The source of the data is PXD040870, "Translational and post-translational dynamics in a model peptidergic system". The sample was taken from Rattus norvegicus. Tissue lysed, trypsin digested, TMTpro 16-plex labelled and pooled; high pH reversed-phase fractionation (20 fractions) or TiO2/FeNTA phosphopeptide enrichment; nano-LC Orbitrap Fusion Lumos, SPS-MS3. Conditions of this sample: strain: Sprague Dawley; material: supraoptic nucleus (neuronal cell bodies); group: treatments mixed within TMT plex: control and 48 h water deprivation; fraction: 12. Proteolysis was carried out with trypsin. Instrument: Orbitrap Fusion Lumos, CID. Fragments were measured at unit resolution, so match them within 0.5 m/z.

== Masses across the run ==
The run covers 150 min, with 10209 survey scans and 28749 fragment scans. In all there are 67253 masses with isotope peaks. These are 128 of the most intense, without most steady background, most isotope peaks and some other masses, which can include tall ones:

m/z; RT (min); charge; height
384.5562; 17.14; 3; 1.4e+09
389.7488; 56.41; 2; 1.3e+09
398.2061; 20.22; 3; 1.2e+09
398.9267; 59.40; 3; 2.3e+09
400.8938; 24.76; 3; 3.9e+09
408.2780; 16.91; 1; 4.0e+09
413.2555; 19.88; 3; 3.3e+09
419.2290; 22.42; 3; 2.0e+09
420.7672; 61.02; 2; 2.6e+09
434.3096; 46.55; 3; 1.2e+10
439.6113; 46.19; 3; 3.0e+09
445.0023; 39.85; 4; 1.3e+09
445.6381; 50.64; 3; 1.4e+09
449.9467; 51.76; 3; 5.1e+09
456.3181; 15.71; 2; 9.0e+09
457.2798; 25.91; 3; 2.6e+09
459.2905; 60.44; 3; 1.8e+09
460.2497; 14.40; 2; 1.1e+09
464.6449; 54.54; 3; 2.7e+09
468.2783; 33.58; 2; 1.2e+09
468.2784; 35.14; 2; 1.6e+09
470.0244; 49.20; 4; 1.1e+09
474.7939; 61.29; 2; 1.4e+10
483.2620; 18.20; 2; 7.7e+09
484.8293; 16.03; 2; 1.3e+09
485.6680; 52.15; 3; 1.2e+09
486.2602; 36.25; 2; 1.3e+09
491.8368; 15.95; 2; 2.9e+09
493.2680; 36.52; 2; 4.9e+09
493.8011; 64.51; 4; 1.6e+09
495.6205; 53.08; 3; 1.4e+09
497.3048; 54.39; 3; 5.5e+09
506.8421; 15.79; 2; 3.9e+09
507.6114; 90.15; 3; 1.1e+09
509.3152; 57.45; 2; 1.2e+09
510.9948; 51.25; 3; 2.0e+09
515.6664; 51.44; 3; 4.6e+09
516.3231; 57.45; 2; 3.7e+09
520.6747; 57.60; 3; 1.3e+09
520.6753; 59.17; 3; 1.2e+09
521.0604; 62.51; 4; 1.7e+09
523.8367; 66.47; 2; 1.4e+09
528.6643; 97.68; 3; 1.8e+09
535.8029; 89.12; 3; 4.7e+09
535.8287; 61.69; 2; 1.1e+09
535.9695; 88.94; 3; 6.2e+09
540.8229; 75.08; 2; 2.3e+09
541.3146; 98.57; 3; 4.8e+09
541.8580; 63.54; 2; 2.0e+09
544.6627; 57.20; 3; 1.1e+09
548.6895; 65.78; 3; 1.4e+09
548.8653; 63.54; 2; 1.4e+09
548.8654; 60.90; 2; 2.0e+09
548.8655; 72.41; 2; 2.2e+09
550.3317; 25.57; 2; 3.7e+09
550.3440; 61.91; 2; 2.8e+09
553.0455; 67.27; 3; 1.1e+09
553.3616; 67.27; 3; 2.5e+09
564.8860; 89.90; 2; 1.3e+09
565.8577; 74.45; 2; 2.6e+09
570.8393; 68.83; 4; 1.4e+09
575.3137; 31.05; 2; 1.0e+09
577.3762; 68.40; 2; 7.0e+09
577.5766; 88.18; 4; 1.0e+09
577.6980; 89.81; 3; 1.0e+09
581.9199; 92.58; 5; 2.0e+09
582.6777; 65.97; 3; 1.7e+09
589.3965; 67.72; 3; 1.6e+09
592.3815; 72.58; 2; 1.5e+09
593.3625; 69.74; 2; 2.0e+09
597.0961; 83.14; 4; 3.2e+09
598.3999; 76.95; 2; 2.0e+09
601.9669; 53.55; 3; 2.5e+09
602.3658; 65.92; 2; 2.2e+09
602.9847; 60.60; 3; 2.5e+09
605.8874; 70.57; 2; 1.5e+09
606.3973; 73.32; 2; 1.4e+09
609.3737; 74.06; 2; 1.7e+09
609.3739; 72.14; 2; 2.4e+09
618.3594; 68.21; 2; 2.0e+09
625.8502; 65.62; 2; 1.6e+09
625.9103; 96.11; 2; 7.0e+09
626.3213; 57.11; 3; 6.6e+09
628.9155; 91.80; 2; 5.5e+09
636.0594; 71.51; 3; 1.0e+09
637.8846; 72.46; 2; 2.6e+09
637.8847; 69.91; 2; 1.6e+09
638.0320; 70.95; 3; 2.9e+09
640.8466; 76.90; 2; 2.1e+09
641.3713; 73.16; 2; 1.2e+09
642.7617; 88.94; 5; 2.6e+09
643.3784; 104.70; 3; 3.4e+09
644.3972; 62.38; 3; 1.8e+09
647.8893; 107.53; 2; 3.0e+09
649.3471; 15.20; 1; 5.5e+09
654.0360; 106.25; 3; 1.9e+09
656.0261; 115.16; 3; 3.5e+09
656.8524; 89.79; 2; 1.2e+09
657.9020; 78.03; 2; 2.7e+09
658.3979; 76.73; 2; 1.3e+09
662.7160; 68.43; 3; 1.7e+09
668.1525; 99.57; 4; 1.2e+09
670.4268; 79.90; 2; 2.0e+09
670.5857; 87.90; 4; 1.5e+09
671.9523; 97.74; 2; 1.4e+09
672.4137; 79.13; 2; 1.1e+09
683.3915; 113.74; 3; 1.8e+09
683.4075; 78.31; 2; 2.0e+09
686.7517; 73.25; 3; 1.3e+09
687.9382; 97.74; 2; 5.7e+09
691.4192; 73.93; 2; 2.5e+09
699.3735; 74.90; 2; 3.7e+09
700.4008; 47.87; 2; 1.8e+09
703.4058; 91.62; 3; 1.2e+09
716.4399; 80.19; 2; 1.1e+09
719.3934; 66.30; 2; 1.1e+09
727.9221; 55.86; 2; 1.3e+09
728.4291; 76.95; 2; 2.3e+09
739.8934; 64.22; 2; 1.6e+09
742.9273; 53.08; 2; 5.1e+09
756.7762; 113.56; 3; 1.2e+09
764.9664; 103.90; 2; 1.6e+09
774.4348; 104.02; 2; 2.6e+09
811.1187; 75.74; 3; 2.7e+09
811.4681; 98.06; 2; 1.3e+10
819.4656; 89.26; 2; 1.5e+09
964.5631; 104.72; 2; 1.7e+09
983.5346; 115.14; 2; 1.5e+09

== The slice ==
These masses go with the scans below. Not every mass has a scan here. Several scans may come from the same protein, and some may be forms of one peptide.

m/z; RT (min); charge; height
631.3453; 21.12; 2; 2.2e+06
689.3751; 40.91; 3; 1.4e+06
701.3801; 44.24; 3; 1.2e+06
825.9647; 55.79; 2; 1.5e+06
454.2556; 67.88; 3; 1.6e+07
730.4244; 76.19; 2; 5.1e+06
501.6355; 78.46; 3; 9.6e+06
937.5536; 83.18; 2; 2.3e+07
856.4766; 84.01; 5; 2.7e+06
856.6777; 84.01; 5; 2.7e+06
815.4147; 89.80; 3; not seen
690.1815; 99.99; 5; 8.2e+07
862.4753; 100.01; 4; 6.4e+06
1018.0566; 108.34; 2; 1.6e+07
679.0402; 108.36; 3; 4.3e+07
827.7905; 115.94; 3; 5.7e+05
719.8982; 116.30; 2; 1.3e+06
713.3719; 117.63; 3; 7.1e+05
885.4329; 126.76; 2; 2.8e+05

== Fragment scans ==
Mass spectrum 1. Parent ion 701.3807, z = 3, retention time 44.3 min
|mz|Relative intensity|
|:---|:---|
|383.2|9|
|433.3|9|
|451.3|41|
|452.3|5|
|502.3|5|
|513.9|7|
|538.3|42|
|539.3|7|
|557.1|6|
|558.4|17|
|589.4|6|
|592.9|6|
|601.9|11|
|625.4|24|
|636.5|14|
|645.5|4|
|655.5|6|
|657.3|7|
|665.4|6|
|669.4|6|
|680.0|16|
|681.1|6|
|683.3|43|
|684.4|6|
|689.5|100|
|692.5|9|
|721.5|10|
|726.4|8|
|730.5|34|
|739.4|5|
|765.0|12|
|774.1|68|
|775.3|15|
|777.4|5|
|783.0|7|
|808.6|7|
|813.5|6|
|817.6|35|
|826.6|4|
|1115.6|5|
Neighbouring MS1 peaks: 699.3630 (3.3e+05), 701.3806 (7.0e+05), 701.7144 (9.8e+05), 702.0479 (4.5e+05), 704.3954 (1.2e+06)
Leading candidate: [TMTpro]-QPSSAPTAASSSTSSK[TMTpro] (very strong)
Protein: Leucine-rich repeat-containing protein 41 (Lrrc41, Q5M9H1)
Peak labels: y1 at 451.3; y2 at 538.3; y3 at 625.4; y4 at 726.4; y5 at 813.5; b1 at 433.3; b9 at 1115.6; b9 2+ at 558.4; b10 2+ at 601.9; b11 2+ at 645.5; b13 2+ at 739.4; b14 2+ at 783.0; y11-H2O 2+ at 655.5; b8-H2O 2+ at 513.9; b10-H2O 2+ at 592.9; b11-H2O 2+ at 636.5; b12-H2O 2+ at 680.0; b13-H2O 2+ at 730.5; b14-H2O 2+ at 774.1; b15-H2O 2+ at 817.6; a2 at 502.3; a3 at 589.4; y1 isotope at 452.3; y2 isotope at 539.3

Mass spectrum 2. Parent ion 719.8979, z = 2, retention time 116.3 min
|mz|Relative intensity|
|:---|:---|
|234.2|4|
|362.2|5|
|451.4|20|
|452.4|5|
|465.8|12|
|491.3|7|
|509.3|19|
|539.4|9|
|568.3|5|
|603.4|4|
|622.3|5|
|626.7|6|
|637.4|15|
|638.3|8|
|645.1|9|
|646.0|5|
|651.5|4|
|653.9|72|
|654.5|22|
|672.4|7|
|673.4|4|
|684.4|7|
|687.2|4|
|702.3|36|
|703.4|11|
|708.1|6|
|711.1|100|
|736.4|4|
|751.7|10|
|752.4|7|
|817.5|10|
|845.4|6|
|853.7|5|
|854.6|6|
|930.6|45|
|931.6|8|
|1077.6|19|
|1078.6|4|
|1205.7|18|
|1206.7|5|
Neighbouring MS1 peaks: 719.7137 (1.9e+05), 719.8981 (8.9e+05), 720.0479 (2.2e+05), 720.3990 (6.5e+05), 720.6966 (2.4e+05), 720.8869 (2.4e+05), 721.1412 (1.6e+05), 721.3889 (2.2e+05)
Leading candidate: [TMTpro]-ALDVNIFQTN (very strong)
Protein: Protein transport protein Sec31A (Sec31a, Q9Z2Q1)
Peak labels: y2 at 234.2; y3 at 362.2; y4 at 509.3; y5 at 622.3; y6 at 736.4; b4 at 703.4; b5 at 817.5; b6 at 930.6; b7 at 1077.6; b8 at 1205.7; y4-H2O at 491.3; prec-H2O 2+ at 711.1; b6 isotope at 931.6; b7 isotope at 1078.6; b8 isotope at 1206.7

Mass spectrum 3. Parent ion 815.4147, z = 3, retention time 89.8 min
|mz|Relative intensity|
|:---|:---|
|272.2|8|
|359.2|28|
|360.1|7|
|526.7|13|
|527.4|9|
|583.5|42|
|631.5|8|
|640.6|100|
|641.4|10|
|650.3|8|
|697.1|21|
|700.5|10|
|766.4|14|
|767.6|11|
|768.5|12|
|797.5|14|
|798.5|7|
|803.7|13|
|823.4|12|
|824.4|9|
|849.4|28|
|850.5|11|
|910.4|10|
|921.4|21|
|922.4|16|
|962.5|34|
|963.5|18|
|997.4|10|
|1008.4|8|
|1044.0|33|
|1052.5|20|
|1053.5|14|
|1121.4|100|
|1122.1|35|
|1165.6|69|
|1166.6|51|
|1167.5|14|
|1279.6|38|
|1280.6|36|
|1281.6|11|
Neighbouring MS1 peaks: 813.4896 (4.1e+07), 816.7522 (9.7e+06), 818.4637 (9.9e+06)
Leading candidate: [TMTpro]-SVT[HexNAc]DAALPGQSSGPFYSPR (very weak)
Protein: Protein bassoon (Bsn, O88778), if the peptide is right
Peak labels: y2 at 272.2; y3 at 359.2; y6 at 766.4; y7 at 823.4; y9 at 997.4; y12 at 1279.6; y12 2+ at 640.6; y13 2+ at 697.1; b6 at 1052.5; b7 at 1165.6; b16 2+ at 1044.0; y12-H2O 2+ at 631.5; y8 or b4 at 910.4; y3 isotope at 360.1; b6 isotope at 1053.5; b7 isotope at 1166.6; y12 isotope at 1280.6

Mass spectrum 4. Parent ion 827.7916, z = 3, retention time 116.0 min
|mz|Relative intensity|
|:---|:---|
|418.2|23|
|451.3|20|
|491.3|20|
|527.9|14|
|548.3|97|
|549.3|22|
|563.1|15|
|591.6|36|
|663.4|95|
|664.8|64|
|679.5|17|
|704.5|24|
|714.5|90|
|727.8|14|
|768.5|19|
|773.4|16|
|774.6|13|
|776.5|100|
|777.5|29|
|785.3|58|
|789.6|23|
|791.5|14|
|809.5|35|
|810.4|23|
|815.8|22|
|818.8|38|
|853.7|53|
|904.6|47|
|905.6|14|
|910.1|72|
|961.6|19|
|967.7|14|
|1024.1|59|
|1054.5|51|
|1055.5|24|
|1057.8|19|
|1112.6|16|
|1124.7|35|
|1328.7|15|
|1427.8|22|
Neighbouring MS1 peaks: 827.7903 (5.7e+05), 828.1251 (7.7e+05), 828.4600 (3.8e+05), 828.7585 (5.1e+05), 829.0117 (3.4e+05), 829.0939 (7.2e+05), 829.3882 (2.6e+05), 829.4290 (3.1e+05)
Leading candidate: [TMTpro]-ITGQSLGYGFVN[Deamidated]YIDPK[TMTpro] (strong)
Protein: ELAV-like protein 4 (Elavl4, O09032) (or a close relative)
Peak labels: y1 at 451.3; y2 at 548.3; y3 at 663.4; y4 at 776.5; y6 at 1054.5; y6 2+ at 527.9; y9 2+ at 679.5; y11 2+ at 789.6; b1 at 418.2; b4 at 704.5; b5 at 791.5; b6 at 904.6; b7 at 961.6; b8 at 1124.7; b8 2+ at 563.1; b9 2+ at 591.6; b10 at 1328.7; b10 2+ at 664.8; b11 at 1427.8; b11 2+ at 714.5; b13 2+ at 853.7; b14 2+ at 910.1; b15 2+ at 967.7; a2 at 491.3; y2 isotope at 549.3; y4 isotope at 777.5; b6 isotope at 905.6; y6 isotope at 1055.5

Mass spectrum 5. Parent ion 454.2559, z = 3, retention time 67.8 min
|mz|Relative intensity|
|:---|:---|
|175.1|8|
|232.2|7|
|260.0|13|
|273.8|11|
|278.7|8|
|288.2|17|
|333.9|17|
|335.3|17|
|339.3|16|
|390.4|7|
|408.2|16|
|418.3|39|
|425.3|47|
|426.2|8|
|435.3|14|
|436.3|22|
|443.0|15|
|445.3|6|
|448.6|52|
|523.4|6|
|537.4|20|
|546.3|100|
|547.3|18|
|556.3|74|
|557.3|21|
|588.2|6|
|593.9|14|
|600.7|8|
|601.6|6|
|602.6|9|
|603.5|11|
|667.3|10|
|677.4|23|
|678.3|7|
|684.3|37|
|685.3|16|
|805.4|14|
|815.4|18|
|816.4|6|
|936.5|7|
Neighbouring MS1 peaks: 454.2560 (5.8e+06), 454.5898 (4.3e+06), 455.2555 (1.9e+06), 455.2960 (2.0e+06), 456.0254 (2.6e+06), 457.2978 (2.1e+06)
Leading candidate: [TMTpro]-LQMQMHLR (very strong)
Protein: SRC kinase signaling inhibitor 1 (Srcin1, Q9QXY2)
Peak labels: y1 at 175.1; y2 at 288.2; y3 at 425.3; y4 at 556.3; y4 2+ at 278.7; y5 at 684.3; y6 at 815.4; b1 at 418.3; b2 at 546.3; b2 2+ at 273.8; b3 at 677.4; b3 2+ at 339.3; b4 at 805.4; b5 at 936.5; b6 2+ at 537.4; b7 2+ at 593.9; y5-NH3 at 667.3; y6 2+ or y3-NH3 at 408.2; prec-H2O 3+ at 448.6; y3 isotope at 426.2; b2 isotope at 547.3; y4 isotope at 557.3; b3 isotope at 678.3; y5 isotope at 685.3; y6 isotope at 816.4

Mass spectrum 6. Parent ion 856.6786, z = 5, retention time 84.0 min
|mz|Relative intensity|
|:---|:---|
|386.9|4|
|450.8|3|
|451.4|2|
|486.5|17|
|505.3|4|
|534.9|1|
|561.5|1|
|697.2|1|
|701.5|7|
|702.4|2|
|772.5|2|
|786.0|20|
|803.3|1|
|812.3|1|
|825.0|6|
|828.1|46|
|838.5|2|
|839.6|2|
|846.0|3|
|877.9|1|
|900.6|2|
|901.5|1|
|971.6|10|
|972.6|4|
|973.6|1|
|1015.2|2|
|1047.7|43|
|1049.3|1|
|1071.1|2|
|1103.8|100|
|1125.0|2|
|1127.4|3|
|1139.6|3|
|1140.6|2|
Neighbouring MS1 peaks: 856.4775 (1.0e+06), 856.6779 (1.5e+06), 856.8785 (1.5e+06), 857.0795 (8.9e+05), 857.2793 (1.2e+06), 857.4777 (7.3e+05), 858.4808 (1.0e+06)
Leading candidate: [TMTpro]-EAPVAQAPAPPPGQK[TMTpro]PAGDAAAGSGSGVLGRPVMEK[TMTpro] as its M+1 isotope (strong)
Protein: Protein bassoon (Bsn, O88778)
Peak labels: y1 at 451.4; y26 3+ at 1015.2; y27 3+ at 1047.7; b2 at 505.3; b4 at 701.5; b5 at 772.5; b5 2+ at 386.9; b6 at 900.6; b6 2+ at 450.8; b7 at 971.6; b7 2+ at 486.5; b9 at 1139.6; b4 isotope at 702.4; b6 isotope at 901.5; b7 isotope at 972.6; b9 isotope at 1140.6

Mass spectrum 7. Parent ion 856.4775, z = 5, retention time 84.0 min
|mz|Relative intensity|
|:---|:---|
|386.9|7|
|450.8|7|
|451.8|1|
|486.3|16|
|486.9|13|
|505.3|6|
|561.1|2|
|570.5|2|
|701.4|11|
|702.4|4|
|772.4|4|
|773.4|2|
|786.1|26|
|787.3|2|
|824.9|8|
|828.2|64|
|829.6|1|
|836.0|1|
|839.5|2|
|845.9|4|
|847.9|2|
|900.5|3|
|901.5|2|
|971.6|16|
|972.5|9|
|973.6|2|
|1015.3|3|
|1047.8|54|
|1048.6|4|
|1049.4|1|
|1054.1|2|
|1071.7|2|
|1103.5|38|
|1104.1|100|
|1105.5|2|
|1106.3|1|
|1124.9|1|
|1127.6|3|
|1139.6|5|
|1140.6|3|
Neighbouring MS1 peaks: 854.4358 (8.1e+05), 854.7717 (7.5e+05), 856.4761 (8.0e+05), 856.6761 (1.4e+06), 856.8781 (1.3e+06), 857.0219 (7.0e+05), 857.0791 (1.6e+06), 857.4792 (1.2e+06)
Leading candidate: [TMTpro]-EAPVAQAPAPPPGQK[TMTpro]PAGDAAAGSGSGVLGRPVMEK[TMTpro] (strong)
Protein: Protein bassoon (Bsn, O88778)
Peak labels: y29 3+ at 1103.5; b2 at 505.3; b4 at 701.4; b5 at 772.4; b6 at 900.5; b7 at 971.6; b7 2+ at 486.3; b9 at 1139.6; b4 isotope at 702.4; b5 isotope at 773.4; b6 isotope at 901.5; b7 isotope at 972.5; b9 isotope at 1140.6

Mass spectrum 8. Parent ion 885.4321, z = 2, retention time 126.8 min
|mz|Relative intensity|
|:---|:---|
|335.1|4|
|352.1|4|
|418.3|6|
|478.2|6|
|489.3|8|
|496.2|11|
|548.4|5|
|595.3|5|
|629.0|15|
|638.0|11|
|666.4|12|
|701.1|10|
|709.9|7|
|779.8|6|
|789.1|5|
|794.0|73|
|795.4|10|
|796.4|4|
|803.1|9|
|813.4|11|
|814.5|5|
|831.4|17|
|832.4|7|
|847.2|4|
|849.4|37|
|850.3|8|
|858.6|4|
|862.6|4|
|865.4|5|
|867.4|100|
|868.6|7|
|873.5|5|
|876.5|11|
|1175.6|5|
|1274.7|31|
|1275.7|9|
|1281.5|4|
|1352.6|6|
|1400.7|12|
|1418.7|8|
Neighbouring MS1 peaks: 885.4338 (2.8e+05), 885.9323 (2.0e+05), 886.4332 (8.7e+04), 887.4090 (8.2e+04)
Leading candidate: [TMTpro]-IAPEDEDTVGSWF (strong)
Protein: G-protein coupled receptor-associated sorting protein 1 (Gprasp1, Q920R4)
Peak labels: y2 at 352.1; y4 at 496.2; y5 at 595.3; y11 at 1281.5; y12 at 1352.6; b1 at 418.3; b2 at 489.3; b8 at 1175.6; b9 at 1274.7; b11 at 1418.7; y4-H2O at 478.2; b5-NH3 at 813.4; b11-H2O at 1400.7; prec-H2O 2+ at 876.5; b5-NH3 isotope at 814.5; b9 isotope at 1275.7

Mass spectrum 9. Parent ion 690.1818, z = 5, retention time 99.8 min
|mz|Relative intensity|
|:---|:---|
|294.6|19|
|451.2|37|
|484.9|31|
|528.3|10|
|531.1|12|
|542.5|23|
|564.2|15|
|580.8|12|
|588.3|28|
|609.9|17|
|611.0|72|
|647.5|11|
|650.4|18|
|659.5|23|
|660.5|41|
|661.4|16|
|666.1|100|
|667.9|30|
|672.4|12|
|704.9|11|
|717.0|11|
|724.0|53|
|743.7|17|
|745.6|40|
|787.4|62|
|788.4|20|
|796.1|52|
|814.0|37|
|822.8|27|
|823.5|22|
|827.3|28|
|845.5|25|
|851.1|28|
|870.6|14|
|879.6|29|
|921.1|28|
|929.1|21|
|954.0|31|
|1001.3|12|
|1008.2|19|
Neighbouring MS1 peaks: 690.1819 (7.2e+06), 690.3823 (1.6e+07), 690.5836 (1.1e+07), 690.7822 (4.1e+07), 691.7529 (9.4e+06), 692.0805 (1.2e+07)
Leading candidate: [TMTpro]-VMDHPGNYVEPTIVTGLVHDAPIVHK[TMTpro] (very strong)
Protein: Alpha-aminoadipic semialdehyde dehydrogenase (Aldh7a1, Q64057)
Peak labels: y1 at 451.2; y2 at 588.3; y6 2+ at 484.9; y7 2+ at 542.5; y8 2+ at 611.0; y9 2+ at 660.5; y10 2+ at 717.0; y11 2+ at 745.6; y12 2+ at 796.1; y13 2+ at 845.5; y13 3+ at 564.2; y16 2+ at 1001.3; y16 3+ at 667.9; b3 at 650.4; b4 at 787.4; b7 2+ at 528.3; b8 2+ at 609.9; b9 2+ at 659.5; b10 2+ at 724.0; b12 2+ at 822.8; b14 2+ at 929.1; b16 2+ at 1008.2; b20 3+ at 827.3; b21 3+ at 851.1; b24 3+ at 954.0; b13-H2O 2+ at 870.6; b13 2+ or y5-H2O at 879.6; b4 isotope at 788.4

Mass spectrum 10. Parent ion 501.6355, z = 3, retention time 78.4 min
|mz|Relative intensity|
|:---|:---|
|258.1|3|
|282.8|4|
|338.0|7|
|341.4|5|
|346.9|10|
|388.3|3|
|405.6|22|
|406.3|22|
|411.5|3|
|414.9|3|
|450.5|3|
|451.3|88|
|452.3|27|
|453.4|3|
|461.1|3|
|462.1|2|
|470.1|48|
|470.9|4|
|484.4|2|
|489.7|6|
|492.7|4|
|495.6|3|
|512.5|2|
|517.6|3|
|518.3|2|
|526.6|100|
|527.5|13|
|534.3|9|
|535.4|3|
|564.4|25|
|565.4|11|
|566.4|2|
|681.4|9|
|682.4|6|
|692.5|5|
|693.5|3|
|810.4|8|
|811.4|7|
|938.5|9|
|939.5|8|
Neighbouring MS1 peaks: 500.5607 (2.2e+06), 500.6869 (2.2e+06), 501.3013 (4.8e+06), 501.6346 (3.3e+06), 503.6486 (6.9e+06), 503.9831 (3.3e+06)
Leading candidate: [TMTpro]-TQFEQLK[TMTpro] as its M+1 isotope (moderate) or [TMTpro]-MVFEQIK[TMTpro] (very weak)
Protein: Plectin (Plec, P30427), if the peptide is right
Peak labels (best match): y1 at 451.3; y2 at 564.4; y2 2+ at 282.8; y3 at 692.5; y3 2+ at 346.9; y4 2+ at 411.5; b1 at 406.3; b2 at 534.3; b3 at 681.4; b4 at 810.4; b4 2+ at 405.6; b5 at 938.5; b5 2+ at 470.1; b6 2+ at 526.6; y1 isotope at 452.3; b2 isotope at 535.4; y2 isotope at 565.4; y3 isotope at 693.5

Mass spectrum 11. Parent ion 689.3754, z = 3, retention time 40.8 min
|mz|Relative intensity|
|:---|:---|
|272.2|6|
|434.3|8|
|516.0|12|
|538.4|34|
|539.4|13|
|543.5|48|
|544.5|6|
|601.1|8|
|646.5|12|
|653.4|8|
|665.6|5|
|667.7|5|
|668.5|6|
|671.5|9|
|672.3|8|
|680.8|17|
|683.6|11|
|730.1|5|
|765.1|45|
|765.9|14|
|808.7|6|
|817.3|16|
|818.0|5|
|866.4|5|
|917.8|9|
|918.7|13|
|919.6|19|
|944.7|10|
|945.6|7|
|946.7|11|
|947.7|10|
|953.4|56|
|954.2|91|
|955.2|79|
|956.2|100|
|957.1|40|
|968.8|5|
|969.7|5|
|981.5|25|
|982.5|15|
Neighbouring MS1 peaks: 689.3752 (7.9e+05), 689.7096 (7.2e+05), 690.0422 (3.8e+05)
Leading candidate: [TMTpro]-ESSEEDK[TMTpro]DSK[TMTpro] (very strong)
Protein: Rab-like protein 6 (Rabl6, A6JT87)
Peak labels: y2 at 538.4; y3 at 653.4; y4 2+ at 543.5; y5 2+ at 601.1; y6 2+ at 665.6; y7 2+ at 730.1; y8 3+ at 516.0; y9 2+ at 817.3; b5 at 866.4; b6 at 981.5; b8 2+ at 765.1; prec-H2O 3+ at 683.6; y2 isotope at 539.4; b6 isotope at 982.5

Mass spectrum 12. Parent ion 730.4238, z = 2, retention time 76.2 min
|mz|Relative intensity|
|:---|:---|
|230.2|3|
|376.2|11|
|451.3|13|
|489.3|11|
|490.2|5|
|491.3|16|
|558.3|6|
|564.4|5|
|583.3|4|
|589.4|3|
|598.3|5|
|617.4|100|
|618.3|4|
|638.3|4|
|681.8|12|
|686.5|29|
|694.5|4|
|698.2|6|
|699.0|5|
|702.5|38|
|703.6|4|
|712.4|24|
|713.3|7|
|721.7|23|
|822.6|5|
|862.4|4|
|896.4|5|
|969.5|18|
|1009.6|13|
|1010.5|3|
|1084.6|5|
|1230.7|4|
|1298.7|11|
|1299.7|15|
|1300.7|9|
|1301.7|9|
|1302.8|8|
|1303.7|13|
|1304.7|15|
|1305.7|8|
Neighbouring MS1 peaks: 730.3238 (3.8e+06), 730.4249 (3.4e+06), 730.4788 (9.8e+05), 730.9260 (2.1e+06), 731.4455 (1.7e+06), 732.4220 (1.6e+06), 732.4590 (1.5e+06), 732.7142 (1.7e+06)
Leading candidate: [TMTpro]-ADFGSNIK[TMTpro] (very strong)
Protein: Remodeling and spacing factor 1 (Rsf1, D3ZGQ8)
Peak labels: y1 at 451.3; y2 at 564.4; y5 at 822.6; y6 at 969.5; y7 at 1084.6; b1 at 376.2; b2 at 491.3; b3 at 638.3; b6 at 896.4; b7 at 1009.6; prec-H2O 2+ at 721.7; b7 isotope at 1010.5

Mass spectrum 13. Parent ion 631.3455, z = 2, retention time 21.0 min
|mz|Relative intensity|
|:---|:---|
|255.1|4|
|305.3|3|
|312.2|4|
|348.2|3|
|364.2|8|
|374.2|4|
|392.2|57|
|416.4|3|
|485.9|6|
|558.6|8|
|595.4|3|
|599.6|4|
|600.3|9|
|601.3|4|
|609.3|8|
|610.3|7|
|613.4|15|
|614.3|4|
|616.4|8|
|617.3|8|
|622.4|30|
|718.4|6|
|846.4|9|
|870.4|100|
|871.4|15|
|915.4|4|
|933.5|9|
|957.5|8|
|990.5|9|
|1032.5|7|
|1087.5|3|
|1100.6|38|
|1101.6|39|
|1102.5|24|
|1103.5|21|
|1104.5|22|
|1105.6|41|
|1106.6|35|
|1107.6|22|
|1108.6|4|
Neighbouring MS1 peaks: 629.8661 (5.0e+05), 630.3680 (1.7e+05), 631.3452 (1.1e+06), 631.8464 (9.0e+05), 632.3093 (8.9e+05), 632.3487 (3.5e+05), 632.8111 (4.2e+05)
Leading candidate: [TMTpro]-SPGATQSGPR (very strong)
Protein: Protein bassoon (Bsn, O88778)
Peak labels: y4 at 416.4; y9 at 870.4; b1 at 392.2; b4 at 617.3; b5 at 718.4; b6 at 846.4; b7 at 933.5; b8 at 990.5; b9 at 1087.5; y2-NH3 at 255.1; y3-NH3 at 312.2; b4-NH3 at 600.3; b7-H2O at 915.4; a1 at 364.2; prec-H2O 2+ at 622.4; b4-NH3 isotope at 601.3; y9 isotope at 871.4

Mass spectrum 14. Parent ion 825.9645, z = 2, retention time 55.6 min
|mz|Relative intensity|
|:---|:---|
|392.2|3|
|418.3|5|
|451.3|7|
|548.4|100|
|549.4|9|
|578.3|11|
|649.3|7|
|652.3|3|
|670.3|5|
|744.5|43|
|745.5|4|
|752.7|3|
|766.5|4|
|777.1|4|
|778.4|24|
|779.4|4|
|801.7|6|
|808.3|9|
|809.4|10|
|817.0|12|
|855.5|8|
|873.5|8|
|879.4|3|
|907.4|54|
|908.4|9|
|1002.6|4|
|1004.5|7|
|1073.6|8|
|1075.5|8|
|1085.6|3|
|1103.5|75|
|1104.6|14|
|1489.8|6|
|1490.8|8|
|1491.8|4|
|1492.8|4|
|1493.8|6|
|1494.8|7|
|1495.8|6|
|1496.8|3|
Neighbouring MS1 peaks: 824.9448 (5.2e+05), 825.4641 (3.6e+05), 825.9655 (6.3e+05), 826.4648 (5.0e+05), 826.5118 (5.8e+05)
Leading candidate: [TMTpro]-SGEAEEPVPK[TMTpro] (very strong)
Protein: Protein bassoon (Bsn, O88778)
Peak labels: y1 at 451.3; y2 at 548.4; y4 at 744.5; y5 at 873.5; y6 at 1002.6; y7 at 1073.6; b1 at 392.2; b3 at 578.3; b4 at 649.3; b5 at 778.4; b6 at 907.4; b7 at 1004.5; b8 at 1103.5; y5-H2O at 855.5; b8-H2O at 1085.6; a6 at 879.4; a8 at 1075.5; prec-H2O 2+ at 817.0; y2 isotope at 549.4; y4 isotope at 745.5; b5 isotope at 779.4; b6 isotope at 908.4; b8 isotope at 1104.6

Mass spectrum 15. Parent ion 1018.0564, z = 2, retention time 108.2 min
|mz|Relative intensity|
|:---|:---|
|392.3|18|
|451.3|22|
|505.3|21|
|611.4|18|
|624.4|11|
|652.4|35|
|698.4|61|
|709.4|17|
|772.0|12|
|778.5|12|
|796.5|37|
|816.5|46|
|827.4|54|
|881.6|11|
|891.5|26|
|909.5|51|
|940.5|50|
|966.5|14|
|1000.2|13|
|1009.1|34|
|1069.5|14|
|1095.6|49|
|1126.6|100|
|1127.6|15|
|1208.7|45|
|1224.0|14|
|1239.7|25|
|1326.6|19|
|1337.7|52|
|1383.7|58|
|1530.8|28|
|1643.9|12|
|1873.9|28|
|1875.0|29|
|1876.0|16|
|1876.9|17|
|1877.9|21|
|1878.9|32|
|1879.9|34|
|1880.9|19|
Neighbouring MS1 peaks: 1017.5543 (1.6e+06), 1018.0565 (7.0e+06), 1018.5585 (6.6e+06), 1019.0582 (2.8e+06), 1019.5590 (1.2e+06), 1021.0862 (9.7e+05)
Leading candidate: [TMTpro]-SLFGSIGEIESC[Carbamidomethyl]K[TMTpro] (very strong)
Protein: ELAV-like protein 4 (Elavl4, O09032) (or a close relative)
Peak labels: y1 at 451.3; y2 at 611.4; y3 at 698.4; y4 at 827.4; y5 at 940.5; y6 at 1069.5; y7 at 1126.6; y8 at 1239.7; y9 at 1326.6; y10 at 1383.7; y11 at 1530.8; y12 at 1643.9; b1 at 392.3; b2 at 505.3; b3 at 652.4; b4 at 709.4; b5 at 796.5; b6 at 909.5; b7 at 966.5; b8 at 1095.6; b9 at 1208.7; b10 at 1337.7; b5-H2O at 778.5; b6-H2O at 891.5; a3 at 624.4; a6 at 881.6; prec-H2O 2+ at 1009.1; y7 isotope at 1127.6

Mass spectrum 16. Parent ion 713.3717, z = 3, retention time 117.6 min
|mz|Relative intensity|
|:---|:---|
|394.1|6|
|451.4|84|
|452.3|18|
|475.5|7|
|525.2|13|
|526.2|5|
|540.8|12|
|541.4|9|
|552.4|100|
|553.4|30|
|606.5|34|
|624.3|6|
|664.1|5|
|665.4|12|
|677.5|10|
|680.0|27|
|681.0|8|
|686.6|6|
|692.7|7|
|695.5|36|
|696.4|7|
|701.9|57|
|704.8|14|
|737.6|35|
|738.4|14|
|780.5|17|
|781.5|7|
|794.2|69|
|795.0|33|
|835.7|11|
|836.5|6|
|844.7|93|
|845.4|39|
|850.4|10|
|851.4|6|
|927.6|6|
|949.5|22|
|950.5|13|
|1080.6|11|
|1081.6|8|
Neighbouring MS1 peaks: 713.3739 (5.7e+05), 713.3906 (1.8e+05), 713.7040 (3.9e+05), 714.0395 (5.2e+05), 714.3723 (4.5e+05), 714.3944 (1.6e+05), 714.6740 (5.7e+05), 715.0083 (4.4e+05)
Leading candidate: [TMTpro]-NC[Carbamidomethyl]N[Deamidated]GVVMMFDITK[TMTpro] (moderate) or [TMTpro]-N[Deamidated]C[Carbamidomethyl]NGVVMMFDITK[TMTpro] (very weak)
Protein: Rab-like protein 6 (Rabl6, A6JT87)
Peak labels (best match): y1 at 451.4; y2 at 552.4; y3 at 665.4; y4 at 780.5; y5 at 927.6; b5 at 850.4; b6 at 949.5; b6 2+ at 475.5; b7 at 1080.6; b7 2+ at 540.8; b8 2+ at 606.5; b9 2+ at 680.0; b10 2+ at 737.6; b11 2+ at 794.2; b12 2+ at 844.7; b12-H2O 2+ at 835.7; y1 isotope at 452.3; y2 isotope at 553.4; y4 isotope at 781.5; b6 isotope at 950.5; b7 isotope at 1081.6

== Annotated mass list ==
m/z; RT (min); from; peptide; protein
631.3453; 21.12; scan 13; [TMTpro]-SPGATQSGPR; Bsn
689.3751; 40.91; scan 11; [TMTpro]-ESSEEDK[TMTpro]DSK[TMTpro]; Rabl6
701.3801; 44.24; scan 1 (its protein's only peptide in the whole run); [TMTpro]-QPSSAPTAASSSTSSK[TMTpro]; Lrrc41 (rests on one peptide)
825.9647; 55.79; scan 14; [TMTpro]-SGEAEEPVPK[TMTpro]; Bsn
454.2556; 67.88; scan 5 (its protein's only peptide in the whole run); [TMTpro]-LQMQMHLR; Srcin1 (rests on one peptide)
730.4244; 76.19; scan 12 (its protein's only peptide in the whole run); [TMTpro]-ADFGSNIK[TMTpro]; Rsf1 (rests on one peptide)
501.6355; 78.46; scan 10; [TMTpro]-TQFEQLK[TMTpro] as its M+1 isotope (uncertain); Plec, if the peptide is right
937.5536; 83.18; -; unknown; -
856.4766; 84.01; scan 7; [TMTpro]-EAPVAQAPAPPPGQK[TMTpro]PAGDAAAGSGSGVLGRPVMEK[TMTpro]; Bsn
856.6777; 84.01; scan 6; [TMTpro]-EAPVAQAPAPPPGQK[TMTpro]PAGDAAAGSGSGVLGRPVMEK[TMTpro] as its M+1 isotope; Bsn
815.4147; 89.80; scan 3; [TMTpro]-SVT[HexNAc]DAALPGQSSGPFYSPR (only a guess); Bsn, if the peptide is right
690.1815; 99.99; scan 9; [TMTpro]-VMDHPGNYVEPTIVTGLVHDAPIVHK[TMTpro]; Aldh7a1
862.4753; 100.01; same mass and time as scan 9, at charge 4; [TMTpro]-VMDHPGNYVEPTIVTGLVHDAPIVHK[TMTpro]; Aldh7a1
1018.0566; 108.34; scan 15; [TMTpro]-SLFGSIGEIESC[Carbamidomethyl]K[TMTpro]; Elavl4 (or a close relative)
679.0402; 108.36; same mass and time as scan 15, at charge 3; [TMTpro]-SLFGSIGEIESC[Carbamidomethyl]K[TMTpro]; Elavl4 (or a close relative)
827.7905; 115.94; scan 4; [TMTpro]-ITGQSLGYGFVN[Deamidated]YIDPK[TMTpro]; Elavl4 (or a close relative)
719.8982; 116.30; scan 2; [TMTpro]-ALDVNIFQTN; Sec31a
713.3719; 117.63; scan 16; [TMTpro]-NC[Carbamidomethyl]N[Deamidated]GVVMMFDITK[TMTpro] (site uncertain); Rabl6
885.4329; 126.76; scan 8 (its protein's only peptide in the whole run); [TMTpro]-IAPEDEDTVGSWF; Gprasp1 (rests on one peptide)

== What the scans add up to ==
- Scans 4 and 15: 2 peptides of ELAV-like protein 4 (Elavl4, O09032). These scans cover residues 69-81 and 87-103 of its 385 residues. Each could also come from a close relative.
- Scans 6, 7, 13 and 14: 3 peptides of Protein bassoon (Bsn, O88778). These scans cover residues 265-274, 655-664 and 2315-2350 of its 3938 residues. Scan 3 may belong here too.
- Scans 11 and 16: 2 peptides of Rab-like protein 6 (Rabl6, A6JT87). These scans cover residues 139-151 and 642-651 of its 731 residues.